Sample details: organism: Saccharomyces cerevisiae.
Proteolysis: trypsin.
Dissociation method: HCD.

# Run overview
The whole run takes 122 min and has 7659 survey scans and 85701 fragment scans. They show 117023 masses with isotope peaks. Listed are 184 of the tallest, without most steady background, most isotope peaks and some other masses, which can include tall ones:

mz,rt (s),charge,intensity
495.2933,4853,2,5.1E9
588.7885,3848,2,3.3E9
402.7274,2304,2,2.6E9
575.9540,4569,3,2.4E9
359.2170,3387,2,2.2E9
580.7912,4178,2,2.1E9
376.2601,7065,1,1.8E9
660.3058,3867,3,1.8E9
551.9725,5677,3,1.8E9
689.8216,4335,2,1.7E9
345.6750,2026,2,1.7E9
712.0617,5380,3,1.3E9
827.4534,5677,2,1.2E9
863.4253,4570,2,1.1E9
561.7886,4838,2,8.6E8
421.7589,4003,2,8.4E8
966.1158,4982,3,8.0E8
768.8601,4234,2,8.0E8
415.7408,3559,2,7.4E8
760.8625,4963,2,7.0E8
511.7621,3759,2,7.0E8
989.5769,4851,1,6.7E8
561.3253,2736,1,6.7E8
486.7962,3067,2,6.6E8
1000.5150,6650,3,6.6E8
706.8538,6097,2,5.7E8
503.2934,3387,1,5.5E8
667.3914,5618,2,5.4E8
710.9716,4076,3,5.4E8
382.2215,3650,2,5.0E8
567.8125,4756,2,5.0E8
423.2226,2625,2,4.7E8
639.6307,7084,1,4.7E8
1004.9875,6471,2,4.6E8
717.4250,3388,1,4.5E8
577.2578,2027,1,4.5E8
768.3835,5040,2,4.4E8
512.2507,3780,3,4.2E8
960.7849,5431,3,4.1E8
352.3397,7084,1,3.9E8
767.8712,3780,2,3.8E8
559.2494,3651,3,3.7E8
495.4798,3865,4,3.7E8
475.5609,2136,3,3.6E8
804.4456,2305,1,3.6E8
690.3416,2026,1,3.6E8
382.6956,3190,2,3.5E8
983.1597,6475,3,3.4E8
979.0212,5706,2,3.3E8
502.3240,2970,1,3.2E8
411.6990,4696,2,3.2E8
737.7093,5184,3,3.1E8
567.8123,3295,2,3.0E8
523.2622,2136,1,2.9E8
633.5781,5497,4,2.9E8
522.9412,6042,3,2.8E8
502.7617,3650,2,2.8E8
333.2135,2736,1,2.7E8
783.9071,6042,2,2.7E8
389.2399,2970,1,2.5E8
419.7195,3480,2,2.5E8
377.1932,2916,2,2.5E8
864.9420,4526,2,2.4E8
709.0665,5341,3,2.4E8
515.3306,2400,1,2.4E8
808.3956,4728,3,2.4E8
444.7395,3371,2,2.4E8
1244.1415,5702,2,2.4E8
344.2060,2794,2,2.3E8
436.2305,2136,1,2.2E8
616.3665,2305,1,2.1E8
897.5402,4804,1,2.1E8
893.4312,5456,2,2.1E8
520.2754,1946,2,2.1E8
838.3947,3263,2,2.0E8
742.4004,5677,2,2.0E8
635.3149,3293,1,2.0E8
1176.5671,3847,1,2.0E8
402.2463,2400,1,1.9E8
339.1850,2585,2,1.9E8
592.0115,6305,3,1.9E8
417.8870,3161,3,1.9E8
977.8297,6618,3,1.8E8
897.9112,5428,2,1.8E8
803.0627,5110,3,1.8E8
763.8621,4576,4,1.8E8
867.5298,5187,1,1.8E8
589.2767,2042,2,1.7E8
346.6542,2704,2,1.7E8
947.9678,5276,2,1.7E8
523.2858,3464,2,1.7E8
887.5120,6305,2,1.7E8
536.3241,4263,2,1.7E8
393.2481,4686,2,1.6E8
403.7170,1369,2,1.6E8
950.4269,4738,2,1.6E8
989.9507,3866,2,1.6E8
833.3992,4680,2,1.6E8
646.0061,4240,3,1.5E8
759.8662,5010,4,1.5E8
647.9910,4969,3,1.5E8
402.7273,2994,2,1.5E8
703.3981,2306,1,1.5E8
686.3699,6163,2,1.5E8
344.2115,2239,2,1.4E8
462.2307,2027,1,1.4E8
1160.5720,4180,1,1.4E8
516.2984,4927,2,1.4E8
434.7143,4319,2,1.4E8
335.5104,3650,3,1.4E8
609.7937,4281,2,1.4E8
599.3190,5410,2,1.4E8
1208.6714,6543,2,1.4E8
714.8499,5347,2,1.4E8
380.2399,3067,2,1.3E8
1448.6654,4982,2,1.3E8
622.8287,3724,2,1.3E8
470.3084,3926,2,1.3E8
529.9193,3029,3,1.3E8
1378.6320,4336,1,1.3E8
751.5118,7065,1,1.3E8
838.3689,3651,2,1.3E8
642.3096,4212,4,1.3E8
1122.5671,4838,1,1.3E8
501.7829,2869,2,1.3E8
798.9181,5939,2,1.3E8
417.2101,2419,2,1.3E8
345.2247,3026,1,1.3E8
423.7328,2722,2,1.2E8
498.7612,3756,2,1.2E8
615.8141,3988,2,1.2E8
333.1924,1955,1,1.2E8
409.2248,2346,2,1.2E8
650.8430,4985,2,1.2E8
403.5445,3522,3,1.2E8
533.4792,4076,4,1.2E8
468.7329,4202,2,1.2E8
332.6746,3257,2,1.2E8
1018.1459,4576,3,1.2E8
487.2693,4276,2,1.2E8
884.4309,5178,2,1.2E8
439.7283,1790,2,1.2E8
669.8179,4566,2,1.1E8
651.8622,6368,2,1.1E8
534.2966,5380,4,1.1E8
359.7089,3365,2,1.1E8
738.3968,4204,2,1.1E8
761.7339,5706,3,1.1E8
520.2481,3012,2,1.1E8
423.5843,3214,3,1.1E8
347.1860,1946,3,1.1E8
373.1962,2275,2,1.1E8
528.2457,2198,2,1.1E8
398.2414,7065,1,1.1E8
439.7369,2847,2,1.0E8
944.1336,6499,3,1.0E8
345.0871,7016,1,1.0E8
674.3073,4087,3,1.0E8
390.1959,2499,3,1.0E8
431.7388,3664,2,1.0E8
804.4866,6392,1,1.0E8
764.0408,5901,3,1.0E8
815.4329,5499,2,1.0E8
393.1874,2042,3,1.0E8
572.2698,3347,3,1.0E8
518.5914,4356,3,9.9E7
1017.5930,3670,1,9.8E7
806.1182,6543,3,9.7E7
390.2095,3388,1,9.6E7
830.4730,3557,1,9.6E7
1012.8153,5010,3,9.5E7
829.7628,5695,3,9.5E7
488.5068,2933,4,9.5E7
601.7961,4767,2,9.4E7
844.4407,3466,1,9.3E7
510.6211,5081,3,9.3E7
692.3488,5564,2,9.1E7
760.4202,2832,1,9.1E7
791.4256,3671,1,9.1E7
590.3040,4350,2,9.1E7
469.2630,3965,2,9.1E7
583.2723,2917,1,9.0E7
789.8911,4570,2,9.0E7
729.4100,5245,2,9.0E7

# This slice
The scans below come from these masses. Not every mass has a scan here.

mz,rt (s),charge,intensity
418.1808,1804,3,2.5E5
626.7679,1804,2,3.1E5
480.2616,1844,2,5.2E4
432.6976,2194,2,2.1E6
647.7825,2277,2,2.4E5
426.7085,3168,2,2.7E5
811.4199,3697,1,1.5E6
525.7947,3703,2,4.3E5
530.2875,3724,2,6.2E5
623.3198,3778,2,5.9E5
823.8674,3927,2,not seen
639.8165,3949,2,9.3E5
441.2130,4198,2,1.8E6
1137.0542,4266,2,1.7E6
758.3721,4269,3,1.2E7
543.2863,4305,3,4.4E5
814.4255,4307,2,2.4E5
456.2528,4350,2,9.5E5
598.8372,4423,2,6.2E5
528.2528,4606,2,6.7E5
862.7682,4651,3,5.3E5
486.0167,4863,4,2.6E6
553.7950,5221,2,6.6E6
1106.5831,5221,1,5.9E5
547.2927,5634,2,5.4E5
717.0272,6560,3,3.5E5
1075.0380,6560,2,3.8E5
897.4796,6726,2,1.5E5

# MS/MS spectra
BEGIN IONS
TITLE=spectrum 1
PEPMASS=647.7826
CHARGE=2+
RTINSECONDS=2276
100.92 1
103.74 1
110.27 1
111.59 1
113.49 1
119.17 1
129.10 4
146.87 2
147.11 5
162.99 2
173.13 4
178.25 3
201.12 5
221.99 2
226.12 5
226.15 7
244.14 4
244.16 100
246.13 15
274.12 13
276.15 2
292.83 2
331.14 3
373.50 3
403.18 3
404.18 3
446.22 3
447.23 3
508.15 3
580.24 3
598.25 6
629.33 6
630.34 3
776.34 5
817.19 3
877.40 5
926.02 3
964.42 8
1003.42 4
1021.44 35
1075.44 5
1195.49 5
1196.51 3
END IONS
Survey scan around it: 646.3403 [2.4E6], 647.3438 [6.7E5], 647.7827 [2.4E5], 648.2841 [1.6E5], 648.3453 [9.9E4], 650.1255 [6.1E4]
Fragment ions: 147.11 is y1 +K, 276.15 is y2 +E, 776.34 is y7, 877.40 is y8 +T, 964.42 is y9 +S, 1021.44 is y10 +G, 1195.49 is y11 +C[+71.0371], 598.25 is y11^2+, 274.12 is b2 +VC[+71.0371], 331.14 is b3 +G, 129.10 is y1-H2O, 1003.42 is y10-H2O, 246.13 is a2
Best hit: VC[+71.0371]GSTEGENAEK
Assignment confidence: 0.90

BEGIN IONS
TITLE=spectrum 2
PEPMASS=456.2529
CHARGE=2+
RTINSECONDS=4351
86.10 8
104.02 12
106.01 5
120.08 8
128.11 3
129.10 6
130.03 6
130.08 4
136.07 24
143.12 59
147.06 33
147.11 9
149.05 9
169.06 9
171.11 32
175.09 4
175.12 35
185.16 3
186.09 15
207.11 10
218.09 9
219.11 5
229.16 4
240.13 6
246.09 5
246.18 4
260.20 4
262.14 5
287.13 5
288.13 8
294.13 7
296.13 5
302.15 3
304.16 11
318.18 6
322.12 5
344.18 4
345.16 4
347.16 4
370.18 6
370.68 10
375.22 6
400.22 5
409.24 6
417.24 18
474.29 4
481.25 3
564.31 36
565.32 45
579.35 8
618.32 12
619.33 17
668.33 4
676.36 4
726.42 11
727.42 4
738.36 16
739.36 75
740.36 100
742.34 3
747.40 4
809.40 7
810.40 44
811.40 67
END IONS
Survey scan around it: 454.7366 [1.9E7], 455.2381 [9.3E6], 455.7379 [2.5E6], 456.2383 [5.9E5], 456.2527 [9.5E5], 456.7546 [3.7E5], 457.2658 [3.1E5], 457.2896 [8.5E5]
Fragment ions: 147.11 is y1 +K, 246.18 is y2 +V, 409.24 is y3 +Y, 579.35 is y5 +AV, 186.09 is b2 +GQ, 129.10 is y1-H2O, 130.08 is y1-NH3, 229.16 is y2-NH3, 169.06 is b2-NH3, 120.08 is imm. F, 136.07 is imm. Y
Best hit: GQFAVYVK
Assignment confidence: 0.90

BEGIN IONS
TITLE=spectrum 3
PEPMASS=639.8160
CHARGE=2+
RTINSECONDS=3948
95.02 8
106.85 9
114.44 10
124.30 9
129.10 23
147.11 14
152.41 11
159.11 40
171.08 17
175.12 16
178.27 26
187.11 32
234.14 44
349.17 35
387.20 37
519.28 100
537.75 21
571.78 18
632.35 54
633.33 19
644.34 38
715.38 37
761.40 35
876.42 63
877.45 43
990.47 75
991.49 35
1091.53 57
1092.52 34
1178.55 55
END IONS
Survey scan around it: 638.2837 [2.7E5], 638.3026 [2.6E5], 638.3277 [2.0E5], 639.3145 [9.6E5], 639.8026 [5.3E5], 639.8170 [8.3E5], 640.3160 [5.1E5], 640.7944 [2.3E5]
Fragment ions: no assignments
Best hit: unknown

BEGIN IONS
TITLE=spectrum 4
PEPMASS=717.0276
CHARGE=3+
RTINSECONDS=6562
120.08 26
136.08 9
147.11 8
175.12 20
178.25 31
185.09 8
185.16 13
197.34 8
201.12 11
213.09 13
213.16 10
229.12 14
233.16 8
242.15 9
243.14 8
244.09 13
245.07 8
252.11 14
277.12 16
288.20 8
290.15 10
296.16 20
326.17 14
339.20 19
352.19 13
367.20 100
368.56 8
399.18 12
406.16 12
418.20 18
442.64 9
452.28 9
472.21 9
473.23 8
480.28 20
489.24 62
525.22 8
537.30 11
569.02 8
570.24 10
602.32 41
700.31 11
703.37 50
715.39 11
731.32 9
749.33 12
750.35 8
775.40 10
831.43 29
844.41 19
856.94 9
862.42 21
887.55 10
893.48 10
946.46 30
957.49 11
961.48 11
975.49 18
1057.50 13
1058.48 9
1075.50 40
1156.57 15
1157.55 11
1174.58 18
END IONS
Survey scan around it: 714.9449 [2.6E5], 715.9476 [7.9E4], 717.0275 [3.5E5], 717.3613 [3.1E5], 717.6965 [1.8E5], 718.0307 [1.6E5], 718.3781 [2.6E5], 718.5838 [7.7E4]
Fragment ions: 175.12 is y1 +R, 290.15 is y2 +D, 418.20 is y3 +Q, 489.24 is y4 +A, 602.32 is y5 +L, 703.37 is y6 +T, 352.19 is y6^2+, 831.43 is y7 +Q, 946.46 is y8 +D, 1075.50 is y9 +E, 1174.58 is y10 +V, 749.33 is b6, 862.42 is b7 +L, 975.49 is b8 +L, 472.21 is y4-NH3, 1057.50 is y9-H2O, 1058.48 is y9-NH3, 1156.57 is y10-H2O, 1157.55 is y10-NH3, 213.09 is b2-H2O, 326.17 is b3-H2O, 473.23 is b4-H2O, 731.32 is b6-H2O, 844.41 is b7-H2O, 957.49 is b8-H2O, 185.16 is internal-LV-CO, 201.12 is internal-VE-CO, 213.16 is internal-LV, 229.12 is internal-VE, 243.14 is internal-EL, 244.09 is internal-DQ, 245.07 is internal-ED, 277.12 is internal-FE, 120.08 is imm. F
Best hit: ETLFEELLVEDQTLAQDR
Assignment confidence: 0.99

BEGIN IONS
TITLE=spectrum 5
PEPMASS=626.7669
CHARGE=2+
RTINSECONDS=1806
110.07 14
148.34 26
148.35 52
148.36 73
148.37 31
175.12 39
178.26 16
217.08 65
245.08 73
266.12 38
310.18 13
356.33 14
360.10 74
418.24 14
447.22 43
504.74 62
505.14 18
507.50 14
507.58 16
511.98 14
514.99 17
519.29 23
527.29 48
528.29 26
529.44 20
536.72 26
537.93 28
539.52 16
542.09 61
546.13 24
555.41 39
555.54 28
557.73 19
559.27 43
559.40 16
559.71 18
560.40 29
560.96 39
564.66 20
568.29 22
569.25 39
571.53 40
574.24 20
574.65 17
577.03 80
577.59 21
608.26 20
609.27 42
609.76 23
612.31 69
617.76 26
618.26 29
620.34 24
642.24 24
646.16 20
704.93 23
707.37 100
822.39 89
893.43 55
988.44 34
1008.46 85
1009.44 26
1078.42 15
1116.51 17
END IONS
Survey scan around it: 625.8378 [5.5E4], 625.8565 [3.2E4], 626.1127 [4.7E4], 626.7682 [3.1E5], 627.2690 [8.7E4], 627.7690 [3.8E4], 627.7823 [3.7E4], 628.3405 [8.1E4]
Fragment ions: 175.12 is y1 +R, 418.24 is y3 +KD, 519.29 is y4 +T, 620.34 is y5 +T, 707.37 is y6 +S, 822.39 is y7 +D, 893.43 is y8 +A, 447.22 is y8^2+, 1008.46 is y9 +D, 504.74 is y9^2+, 569.25 is y10^2+ +E, 245.08 is b2 +DE, 360.10 is b3 +D, 1078.42 is b10, 217.08 is a2, 617.76 is parent-H2O^2+, 618.26 is parent-NH3^2+
Best hit: DEDADSTTKDR
Assignment confidence: 0.99

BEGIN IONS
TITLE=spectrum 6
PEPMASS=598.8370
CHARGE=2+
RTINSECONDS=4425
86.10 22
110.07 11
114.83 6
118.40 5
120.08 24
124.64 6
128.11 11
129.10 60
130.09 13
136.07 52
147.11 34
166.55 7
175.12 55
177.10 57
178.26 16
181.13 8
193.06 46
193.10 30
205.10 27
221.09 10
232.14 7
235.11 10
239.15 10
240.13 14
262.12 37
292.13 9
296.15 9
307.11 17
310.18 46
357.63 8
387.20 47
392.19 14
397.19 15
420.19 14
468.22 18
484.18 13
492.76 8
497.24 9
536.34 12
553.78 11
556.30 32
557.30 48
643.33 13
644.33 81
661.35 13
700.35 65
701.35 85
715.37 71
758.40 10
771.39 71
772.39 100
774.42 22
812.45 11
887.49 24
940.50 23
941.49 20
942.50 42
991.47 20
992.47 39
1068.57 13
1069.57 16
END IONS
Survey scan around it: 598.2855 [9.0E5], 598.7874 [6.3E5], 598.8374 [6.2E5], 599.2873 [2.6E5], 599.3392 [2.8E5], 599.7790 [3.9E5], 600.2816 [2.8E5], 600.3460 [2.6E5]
Fragment ions: 147.11 is y1 +K, 310.18 is y2 +Y, 536.34 is y4 +LI, 812.45 is y6 +FE, 940.50 is y7 +Q, 1068.57 is y8 +Q, 774.42 is b6, 887.49 is b7 +I, 129.10 is y1-H2O, 130.09 is y1-NH3, 239.15 is b2-H2O, 240.13 is b2-NH3, 86.10 is imm. L/I, 120.08 is imm. F, 136.07 is imm. Y, 1069.57 is y8 13C
Best hit: KQQFELIYK
Assignment confidence: 0.99

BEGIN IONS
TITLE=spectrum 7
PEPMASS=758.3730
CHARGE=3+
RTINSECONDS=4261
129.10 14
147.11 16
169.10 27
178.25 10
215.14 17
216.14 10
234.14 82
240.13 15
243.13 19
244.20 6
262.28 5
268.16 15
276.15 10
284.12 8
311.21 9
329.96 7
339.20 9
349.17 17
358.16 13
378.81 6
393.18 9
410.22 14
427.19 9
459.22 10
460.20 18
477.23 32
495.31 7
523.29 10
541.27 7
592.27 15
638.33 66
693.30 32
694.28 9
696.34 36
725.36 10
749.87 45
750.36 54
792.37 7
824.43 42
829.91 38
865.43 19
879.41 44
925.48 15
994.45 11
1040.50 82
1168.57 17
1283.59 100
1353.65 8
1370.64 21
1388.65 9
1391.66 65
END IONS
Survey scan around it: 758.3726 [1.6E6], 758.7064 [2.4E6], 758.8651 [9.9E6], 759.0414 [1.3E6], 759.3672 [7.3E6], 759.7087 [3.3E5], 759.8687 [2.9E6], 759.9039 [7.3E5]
Fragment ions: 147.11 is y1 +K, 276.15 is y2 +E, 1391.66 is y12, 696.34 is y12^2+, 829.91 is y15^2+ +PAV, 865.43 is y16^2+ +A, 243.13 is b2 +LE, 358.16 is b3 +D, 129.10 is y1-H2O, 460.20 is y4-H2O, 427.19 is b4-H2O, 215.14 is a2, 268.16 is internal-VAP
Best hit: LEDSVAPAVPTETIKEDSDEK
Assignment confidence: 0.90

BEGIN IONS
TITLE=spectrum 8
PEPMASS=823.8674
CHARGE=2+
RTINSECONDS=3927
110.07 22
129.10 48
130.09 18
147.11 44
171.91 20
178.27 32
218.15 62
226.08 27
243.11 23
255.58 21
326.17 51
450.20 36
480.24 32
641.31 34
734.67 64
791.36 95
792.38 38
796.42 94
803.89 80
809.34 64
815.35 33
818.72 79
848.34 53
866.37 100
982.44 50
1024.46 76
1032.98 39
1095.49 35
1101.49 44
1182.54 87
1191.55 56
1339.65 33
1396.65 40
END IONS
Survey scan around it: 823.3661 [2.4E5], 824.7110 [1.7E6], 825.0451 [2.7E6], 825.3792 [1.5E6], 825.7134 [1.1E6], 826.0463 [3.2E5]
Fragment ions: no assignments
Best hit: unknown

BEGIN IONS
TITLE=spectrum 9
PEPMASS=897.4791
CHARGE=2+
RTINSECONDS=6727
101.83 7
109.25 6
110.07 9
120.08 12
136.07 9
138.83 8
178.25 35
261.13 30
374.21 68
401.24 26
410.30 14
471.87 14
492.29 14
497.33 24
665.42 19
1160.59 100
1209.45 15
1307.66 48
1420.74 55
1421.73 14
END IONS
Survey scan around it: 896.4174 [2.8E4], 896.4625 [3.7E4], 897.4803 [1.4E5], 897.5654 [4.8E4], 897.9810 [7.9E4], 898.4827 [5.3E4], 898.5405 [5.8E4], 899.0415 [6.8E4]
Fragment ions: 492.29 is y4, 1160.59 is y10, 1307.66 is y11 +F, 1420.74 is y12 +L, 261.13 is b2 +M(+15.99)L, 374.21 is b3 +I, 120.08 is imm. F
Best hit: M(+15.99)LILFPDELVDIFGR
Assignment confidence: 0.90

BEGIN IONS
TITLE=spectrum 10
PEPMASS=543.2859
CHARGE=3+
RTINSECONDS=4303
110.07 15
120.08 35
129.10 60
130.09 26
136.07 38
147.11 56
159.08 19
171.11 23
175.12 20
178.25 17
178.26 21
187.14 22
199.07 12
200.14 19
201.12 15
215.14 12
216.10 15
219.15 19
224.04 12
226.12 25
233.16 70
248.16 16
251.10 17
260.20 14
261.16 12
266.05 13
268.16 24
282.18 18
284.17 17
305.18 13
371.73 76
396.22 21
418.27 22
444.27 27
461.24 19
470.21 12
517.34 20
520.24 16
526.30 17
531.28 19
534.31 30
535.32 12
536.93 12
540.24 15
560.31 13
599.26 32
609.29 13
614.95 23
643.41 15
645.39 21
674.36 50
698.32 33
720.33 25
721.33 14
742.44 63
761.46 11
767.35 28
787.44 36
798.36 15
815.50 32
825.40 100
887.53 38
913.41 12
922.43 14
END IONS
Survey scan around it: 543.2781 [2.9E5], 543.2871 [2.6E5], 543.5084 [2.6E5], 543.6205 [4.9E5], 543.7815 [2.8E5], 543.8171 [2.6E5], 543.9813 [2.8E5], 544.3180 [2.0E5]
Fragment ions: 147.11 is y1 +K, 305.18 is y3 +SA, 418.27 is y4 +L, 517.34 is y5 +V, 645.39 is y6 +Q, 742.44 is y7 +P, 371.73 is y7^2+, 470.21 is b4, 599.26 is b5 +E, 698.32 is b6 +V, 129.10 is y1-H2O, 130.09 is y1-NH3, 200.14 is y2-H2O, 201.12 is y2-NH3, 767.35 is b7-H2O, 110.07 is imm. H, 120.08 is imm. F
Best hit: NFHAEVSTPQVLSAK
Assignment confidence: 0.99

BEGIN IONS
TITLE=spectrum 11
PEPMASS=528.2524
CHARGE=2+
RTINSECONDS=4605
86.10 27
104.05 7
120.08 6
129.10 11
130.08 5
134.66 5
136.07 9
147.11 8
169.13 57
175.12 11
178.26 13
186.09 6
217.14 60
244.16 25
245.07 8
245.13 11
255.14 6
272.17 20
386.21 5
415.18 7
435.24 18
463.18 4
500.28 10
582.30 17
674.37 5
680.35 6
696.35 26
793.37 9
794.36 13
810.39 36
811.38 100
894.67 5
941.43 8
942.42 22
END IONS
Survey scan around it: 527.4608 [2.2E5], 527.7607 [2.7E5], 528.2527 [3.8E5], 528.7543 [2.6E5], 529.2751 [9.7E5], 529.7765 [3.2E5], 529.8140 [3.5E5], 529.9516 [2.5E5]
Fragment ions: no assignments
Best hit: unassigned

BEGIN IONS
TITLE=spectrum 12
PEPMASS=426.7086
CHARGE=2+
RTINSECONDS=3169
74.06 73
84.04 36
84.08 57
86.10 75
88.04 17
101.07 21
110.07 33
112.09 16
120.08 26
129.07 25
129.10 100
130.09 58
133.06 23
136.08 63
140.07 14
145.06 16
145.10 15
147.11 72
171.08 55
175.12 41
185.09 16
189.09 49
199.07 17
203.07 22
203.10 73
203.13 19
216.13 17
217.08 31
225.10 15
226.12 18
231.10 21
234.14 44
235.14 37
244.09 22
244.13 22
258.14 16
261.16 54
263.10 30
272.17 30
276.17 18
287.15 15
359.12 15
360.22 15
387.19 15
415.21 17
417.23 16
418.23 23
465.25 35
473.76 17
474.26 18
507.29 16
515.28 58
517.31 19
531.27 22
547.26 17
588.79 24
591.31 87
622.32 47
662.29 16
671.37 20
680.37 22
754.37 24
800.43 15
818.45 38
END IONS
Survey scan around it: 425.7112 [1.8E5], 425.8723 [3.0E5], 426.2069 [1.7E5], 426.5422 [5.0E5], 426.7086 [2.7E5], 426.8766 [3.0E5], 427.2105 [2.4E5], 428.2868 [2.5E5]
Fragment ions: 147.11 is y1 +K, 261.16 is y2 +N, 360.22 is y3 +V, 507.29 is y4 +F, 622.32 is y5 +D, 231.10 is b2 +TE, 129.10 is y1-H2O, 130.09 is y1-NH3, 244.13 is y2-NH3, 74.06 is a1, 203.10 is a2, 84.04 is imm. E-H2O, 84.08 is imm. K-NH3, 88.04 is imm. D, 120.08 is imm. F
Best hit: TEDFVNK
Assignment confidence: 0.99

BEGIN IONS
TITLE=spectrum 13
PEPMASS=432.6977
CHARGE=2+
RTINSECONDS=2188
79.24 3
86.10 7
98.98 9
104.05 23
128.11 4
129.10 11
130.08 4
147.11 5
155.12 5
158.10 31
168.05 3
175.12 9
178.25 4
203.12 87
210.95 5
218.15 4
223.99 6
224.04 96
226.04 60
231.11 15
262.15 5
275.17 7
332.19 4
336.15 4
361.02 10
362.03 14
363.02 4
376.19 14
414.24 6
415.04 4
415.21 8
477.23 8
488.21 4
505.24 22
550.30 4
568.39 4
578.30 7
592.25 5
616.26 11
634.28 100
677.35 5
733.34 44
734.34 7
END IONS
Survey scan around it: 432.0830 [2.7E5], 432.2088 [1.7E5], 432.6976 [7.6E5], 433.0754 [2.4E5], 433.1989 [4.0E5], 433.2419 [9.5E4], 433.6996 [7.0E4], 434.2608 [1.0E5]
Fragment ions: 175.12 is y1 +R, 262.15 is y2 +S, 376.19 is y3 +N, 505.24 is y4 +E, 634.28 is y5 +E, 733.34 is y6 +V, 231.11 is b2 +MV, 488.21 is y4-NH3, 616.26 is y5-H2O, 203.12 is a2, 104.05 is imm. M
Best hit: MVEENSR
Assignment confidence: 0.99

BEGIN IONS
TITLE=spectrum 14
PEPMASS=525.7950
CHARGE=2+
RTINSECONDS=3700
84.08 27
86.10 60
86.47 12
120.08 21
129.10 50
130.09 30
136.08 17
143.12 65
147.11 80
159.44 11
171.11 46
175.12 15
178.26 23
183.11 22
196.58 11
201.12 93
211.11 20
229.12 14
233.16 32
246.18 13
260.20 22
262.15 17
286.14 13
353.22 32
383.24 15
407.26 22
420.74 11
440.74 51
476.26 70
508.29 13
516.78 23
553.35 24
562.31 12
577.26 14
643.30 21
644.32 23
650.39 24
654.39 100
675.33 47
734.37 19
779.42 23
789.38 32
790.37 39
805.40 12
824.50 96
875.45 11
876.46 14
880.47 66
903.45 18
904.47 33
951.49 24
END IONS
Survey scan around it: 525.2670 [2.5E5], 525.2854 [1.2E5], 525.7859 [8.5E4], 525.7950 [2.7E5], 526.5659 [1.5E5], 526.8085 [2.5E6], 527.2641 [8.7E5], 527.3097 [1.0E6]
Fragment ions: 147.11 is y1 +K, 260.20 is y2 +L, 407.26 is y3 +F, 650.39 is y5 +KD, 779.42 is y6 +E, 880.47 is y7 +T, 440.74 is y7^2+, 476.26 is y8^2+ +A, 171.11 is b2 +VA, 644.32 is b6, 904.47 is b8 +FL, 129.10 is y1-H2O, 130.09 is y1-NH3, 143.12 is a2, 516.78 is parent-H2O^2+, 84.08 is imm. K-NH3, 86.10 is imm. L/I, 120.08 is imm. F
Best hit: VATEKDFLK
Assignment confidence: 0.99

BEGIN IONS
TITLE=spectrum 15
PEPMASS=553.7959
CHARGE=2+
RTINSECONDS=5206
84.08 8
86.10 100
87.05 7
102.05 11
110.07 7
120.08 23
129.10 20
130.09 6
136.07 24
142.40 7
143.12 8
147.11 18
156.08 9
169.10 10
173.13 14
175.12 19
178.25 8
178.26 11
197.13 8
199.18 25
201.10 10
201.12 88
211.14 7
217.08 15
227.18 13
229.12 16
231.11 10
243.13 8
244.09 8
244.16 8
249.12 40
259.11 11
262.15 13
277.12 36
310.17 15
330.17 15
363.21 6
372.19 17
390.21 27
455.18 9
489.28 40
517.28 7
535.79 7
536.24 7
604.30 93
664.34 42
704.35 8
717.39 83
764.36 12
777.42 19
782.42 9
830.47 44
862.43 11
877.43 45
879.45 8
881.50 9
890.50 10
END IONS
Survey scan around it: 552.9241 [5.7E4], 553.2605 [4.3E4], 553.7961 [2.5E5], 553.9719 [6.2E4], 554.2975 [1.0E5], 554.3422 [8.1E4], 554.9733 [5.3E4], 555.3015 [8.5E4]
Fragment ions: 175.12 is y1 +R, 262.15 is y2 +S, 489.28 is y4 +VQ, 604.30 is y5 +D, 830.47 is y7 +LL, 277.12 is b2 +EF, 717.39 is b6, 259.11 is b2-H2O, 372.19 is b3-H2O, 102.05 is a1, 249.12 is a2, 199.18 is internal-LL-CO, 201.12 is internal-LD-CO, 227.18 is internal-LL, 229.12 is internal-LD, 86.10 is imm. L/I, 120.08 is imm. F
Best hit: EFLLDVQSR
Assignment confidence: 0.99

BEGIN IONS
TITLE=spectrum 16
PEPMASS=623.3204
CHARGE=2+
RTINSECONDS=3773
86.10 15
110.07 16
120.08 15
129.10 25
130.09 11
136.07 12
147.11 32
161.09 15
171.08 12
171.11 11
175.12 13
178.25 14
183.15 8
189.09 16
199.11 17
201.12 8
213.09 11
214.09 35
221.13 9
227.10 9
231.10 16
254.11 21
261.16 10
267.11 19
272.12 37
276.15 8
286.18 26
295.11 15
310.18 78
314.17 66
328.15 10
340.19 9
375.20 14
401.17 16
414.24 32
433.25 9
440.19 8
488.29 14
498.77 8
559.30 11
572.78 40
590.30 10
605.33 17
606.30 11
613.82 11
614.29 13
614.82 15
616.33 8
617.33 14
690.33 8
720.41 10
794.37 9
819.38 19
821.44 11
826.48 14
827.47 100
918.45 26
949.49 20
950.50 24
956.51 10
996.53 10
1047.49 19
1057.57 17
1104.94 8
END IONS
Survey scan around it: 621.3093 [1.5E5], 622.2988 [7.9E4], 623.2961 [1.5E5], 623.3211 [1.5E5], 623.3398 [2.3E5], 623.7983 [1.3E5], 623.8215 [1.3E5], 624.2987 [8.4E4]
Fragment ions: 147.11 is y1 +K, 261.16 is y2 +N, 375.20 is y3 +N, 488.29 is y4 +L, 617.33 is y5 +Q(+0.98), 827.47 is y7 +PI, 414.24 is y7^2+, 956.51 is y8 +E, 1057.57 is y9 +T, 189.09 is b2 +ST, 129.10 is y1-H2O, 130.09 is y1-NH3, 171.08 is b2-H2O, 272.12 is b3-H2O, 401.17 is b4-H2O, 161.09 is a2, 614.82 is parent-NH3^2+, 340.19 is internal-EPI, 86.10 is imm. L/I
Best hit: STTEPIQ(+0.98)LNNK
Assignment confidence: 0.98

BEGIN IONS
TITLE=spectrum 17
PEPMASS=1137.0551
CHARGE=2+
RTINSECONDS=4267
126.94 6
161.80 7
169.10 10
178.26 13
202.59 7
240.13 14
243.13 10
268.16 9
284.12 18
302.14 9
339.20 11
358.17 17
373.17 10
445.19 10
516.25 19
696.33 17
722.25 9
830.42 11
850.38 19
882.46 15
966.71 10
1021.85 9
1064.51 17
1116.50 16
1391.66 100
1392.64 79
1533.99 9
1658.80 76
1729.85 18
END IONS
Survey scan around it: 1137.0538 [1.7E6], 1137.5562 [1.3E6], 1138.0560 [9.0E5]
The same neutral mass as scan 7, in a different charge state and at about the same time. Shared peaks include that scan's b2, b3, y12 and y12^2+.
Fragment ions: 850.38 is y7, 1064.51 is y9 +TI, 1391.66 is y12 +PTE, 696.33 is y12^2+, 1658.80 is y15 +PAV, 1729.85 is y16 +A, 243.13 is b2 +LE, 358.17 is b3 +D, 445.19 is b4 +S, 882.46 is b9, 373.17 is y3-H2O, 169.10 is internal-AP, 240.13 is internal-APA, 268.16 is internal-VAP, 339.20 is internal-VAPA
Best hit: LEDSVAPAVPTETIKEDSDEK
Assignment confidence: 0.90

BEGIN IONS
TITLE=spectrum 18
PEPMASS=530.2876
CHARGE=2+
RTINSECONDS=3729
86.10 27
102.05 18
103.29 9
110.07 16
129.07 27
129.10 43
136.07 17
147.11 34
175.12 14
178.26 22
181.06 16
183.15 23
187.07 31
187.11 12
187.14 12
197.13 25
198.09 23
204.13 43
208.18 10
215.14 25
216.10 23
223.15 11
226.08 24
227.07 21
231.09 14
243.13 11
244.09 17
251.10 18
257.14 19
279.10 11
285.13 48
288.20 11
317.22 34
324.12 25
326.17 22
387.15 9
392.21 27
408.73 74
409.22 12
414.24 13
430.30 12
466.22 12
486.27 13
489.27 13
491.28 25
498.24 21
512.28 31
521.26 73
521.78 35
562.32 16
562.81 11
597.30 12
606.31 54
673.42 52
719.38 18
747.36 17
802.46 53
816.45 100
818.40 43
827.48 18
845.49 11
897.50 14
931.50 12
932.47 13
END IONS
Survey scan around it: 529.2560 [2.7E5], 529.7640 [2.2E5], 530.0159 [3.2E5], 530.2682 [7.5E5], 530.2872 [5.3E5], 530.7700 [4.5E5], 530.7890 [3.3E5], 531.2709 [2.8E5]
Fragment ions: 147.11 is y1 +K, 204.13 is y2 +G, 317.22 is y3 +I, 430.30 is y4 +I, 673.42 is y7 +GSV, 802.46 is y8 +E, 931.50 is y9 +E, 129.07 is b2 +AG, 387.15 is b4 +EE, 129.10 is y1-H2O, 187.11 is y2-NH3, 521.78 is parent-NH3^2+, 86.10 is imm. L/I, 102.05 is imm. E
Best hit: AGEEGSVIIGK
Assignment confidence: 0.99

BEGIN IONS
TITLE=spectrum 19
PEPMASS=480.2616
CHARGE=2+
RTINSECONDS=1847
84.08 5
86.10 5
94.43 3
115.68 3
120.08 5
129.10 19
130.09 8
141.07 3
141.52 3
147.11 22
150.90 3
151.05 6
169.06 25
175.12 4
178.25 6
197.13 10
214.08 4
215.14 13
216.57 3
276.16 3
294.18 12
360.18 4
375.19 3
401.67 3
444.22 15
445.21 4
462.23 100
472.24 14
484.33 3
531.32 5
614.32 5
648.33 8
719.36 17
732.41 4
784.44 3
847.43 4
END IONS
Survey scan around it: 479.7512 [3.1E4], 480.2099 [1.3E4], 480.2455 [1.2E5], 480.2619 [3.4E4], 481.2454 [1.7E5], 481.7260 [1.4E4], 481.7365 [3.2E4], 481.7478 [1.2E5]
Fragment ions: no assignments
Best hit: no confident match

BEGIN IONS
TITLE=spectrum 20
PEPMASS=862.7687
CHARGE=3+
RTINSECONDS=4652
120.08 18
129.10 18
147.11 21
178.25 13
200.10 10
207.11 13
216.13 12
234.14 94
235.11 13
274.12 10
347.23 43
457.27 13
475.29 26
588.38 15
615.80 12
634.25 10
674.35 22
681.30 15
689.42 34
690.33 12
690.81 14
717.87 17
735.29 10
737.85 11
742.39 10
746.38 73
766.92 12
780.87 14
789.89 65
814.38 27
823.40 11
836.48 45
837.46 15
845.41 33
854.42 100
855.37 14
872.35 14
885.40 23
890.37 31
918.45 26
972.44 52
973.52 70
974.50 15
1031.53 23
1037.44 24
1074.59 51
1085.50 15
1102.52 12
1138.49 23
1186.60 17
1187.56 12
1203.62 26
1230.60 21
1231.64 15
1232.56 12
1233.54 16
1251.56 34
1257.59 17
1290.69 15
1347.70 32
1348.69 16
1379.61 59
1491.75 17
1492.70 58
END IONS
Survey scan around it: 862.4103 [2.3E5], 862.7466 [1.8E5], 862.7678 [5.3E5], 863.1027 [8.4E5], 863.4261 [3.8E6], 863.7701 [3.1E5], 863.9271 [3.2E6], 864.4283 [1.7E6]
Fragment ions: no assignments
Best hit: not identified

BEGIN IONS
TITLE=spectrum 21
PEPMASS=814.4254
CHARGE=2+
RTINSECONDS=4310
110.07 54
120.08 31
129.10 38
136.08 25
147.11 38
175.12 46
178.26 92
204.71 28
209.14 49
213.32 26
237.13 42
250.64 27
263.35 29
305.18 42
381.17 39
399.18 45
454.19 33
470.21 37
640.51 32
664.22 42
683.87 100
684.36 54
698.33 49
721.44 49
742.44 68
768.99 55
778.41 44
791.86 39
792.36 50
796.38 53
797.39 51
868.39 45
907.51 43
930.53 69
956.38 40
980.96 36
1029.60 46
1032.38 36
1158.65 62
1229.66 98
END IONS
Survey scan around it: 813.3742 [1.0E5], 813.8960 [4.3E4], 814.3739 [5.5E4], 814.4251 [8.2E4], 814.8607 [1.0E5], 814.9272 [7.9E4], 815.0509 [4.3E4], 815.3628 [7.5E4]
The same neutral mass as scan 10, at another charge and at about the same time. The peaks in common include scan 10's b4, b6, y1, y3 and y7.
Fragment ions: 147.11 is y1 +K, 305.18 is y3 +SA, 742.44 is y7, 930.53 is y9 +ST, 1029.60 is y10 +V, 1158.65 is y11 +E, 1229.66 is y12 +A, 683.87 is y13^2+ +H, 399.18 is b3 +NFH, 470.21 is b4 +A, 698.33 is b6 +EV, 129.10 is y1-H2O, 381.17 is b3-H2O, 868.39 is b8-H2O, 110.07 is imm. H, 120.08 is imm. F
Best hit: NFHAEVSTPQVLSAK
Assignment confidence: 0.99

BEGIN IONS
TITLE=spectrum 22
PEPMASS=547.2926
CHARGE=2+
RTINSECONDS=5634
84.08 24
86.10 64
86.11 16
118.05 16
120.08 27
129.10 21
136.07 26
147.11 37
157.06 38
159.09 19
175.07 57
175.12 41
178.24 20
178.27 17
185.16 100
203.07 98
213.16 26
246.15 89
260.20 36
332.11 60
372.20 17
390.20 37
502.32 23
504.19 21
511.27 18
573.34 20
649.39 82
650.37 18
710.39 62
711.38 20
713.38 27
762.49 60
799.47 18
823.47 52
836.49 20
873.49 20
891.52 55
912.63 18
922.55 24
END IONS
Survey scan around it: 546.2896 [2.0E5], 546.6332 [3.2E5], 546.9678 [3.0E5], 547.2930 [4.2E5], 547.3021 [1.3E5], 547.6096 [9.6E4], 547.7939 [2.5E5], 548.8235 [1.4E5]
Fragment ions: 147.11 is y1 +K, 260.20 is y2 +I, 502.32 is y4 +LE, 649.39 is y5 +F, 762.49 is y6 +L, 891.52 is y7 +E, 203.07 is b2 +SD, 332.11 is b3 +E, 129.10 is y1-H2O, 873.49 is y7-H2O, 175.07 is a2, 84.08 is imm. K-NH3, 86.10 is imm. L/I, 120.08 is imm. F
Best hit: SDELFLEIK
Assignment confidence: 0.99

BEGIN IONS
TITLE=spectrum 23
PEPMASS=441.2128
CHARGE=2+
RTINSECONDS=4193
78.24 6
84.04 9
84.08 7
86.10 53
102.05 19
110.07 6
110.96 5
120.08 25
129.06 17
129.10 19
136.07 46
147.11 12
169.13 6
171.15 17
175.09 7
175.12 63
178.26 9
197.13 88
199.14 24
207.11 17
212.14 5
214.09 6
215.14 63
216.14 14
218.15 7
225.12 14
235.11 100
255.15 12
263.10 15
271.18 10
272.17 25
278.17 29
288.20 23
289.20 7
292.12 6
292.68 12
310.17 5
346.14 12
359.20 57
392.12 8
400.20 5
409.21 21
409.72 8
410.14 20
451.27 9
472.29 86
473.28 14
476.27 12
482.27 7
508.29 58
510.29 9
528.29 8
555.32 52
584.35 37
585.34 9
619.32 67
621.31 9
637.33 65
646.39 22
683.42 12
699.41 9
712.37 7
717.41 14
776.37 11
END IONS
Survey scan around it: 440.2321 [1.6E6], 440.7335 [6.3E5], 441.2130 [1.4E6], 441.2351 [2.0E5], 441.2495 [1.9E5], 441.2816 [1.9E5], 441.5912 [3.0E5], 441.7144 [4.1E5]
Fragment ions: 175.12 is y1 +R, 272.17 is y2 +P, 359.20 is y3 +S, 472.29 is y4 +I, 619.32 is y5 +M(+15.99), 310.17 is y5^2+, 263.10 is b2 +DF, 410.14 is b3 +M(+15.99), 255.15 is y2-NH3, 555.32 is y5-CH4SO, 278.17 is y5-CH4SO^2+, 392.12 is b3-H2O, 235.11 is a2, 409.21 is parent-CH4SO^2+, 86.10 is imm. L/I, 120.08 is imm. F
Best hit: DFM(+15.99)ISPR
Assignment confidence: 0.99

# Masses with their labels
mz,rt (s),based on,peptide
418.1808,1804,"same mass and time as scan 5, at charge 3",DEDADSTTKDR
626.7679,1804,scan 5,DEDADSTTKDR
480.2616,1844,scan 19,not assigned
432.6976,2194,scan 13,MVEENSR
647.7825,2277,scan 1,VC[+71.0371]GSTEGENAEK
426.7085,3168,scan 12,TEDFVNK
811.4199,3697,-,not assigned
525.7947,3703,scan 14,VATEKDFLK
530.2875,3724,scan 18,AGEEGSVIIGK
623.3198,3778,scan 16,STTEPIQ(+0.98)LNNK
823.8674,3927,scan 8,not assigned
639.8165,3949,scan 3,not assigned
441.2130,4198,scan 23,DFM(+15.99)ISPR
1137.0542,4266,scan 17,LEDSVAPAVPTETIKEDSDEK
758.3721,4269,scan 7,LEDSVAPAVPTETIKEDSDEK
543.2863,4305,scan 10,NFHAEVSTPQVLSAK
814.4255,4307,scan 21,NFHAEVSTPQVLSAK
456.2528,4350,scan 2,GQFAVYVK
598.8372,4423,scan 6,KQQFELIYK
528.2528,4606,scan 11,not assigned
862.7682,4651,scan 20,not assigned
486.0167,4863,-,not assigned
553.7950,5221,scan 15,EFLLDVQSR
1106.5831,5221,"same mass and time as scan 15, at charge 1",EFLLDVQSR
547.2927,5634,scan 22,SDELFLEIK
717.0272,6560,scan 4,ETLFEELLVEDQTLAQDR
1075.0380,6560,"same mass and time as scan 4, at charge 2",ETLFEELLVEDQTLAQDR
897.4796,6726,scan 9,M(+15.99)LILFPDELVDIFGR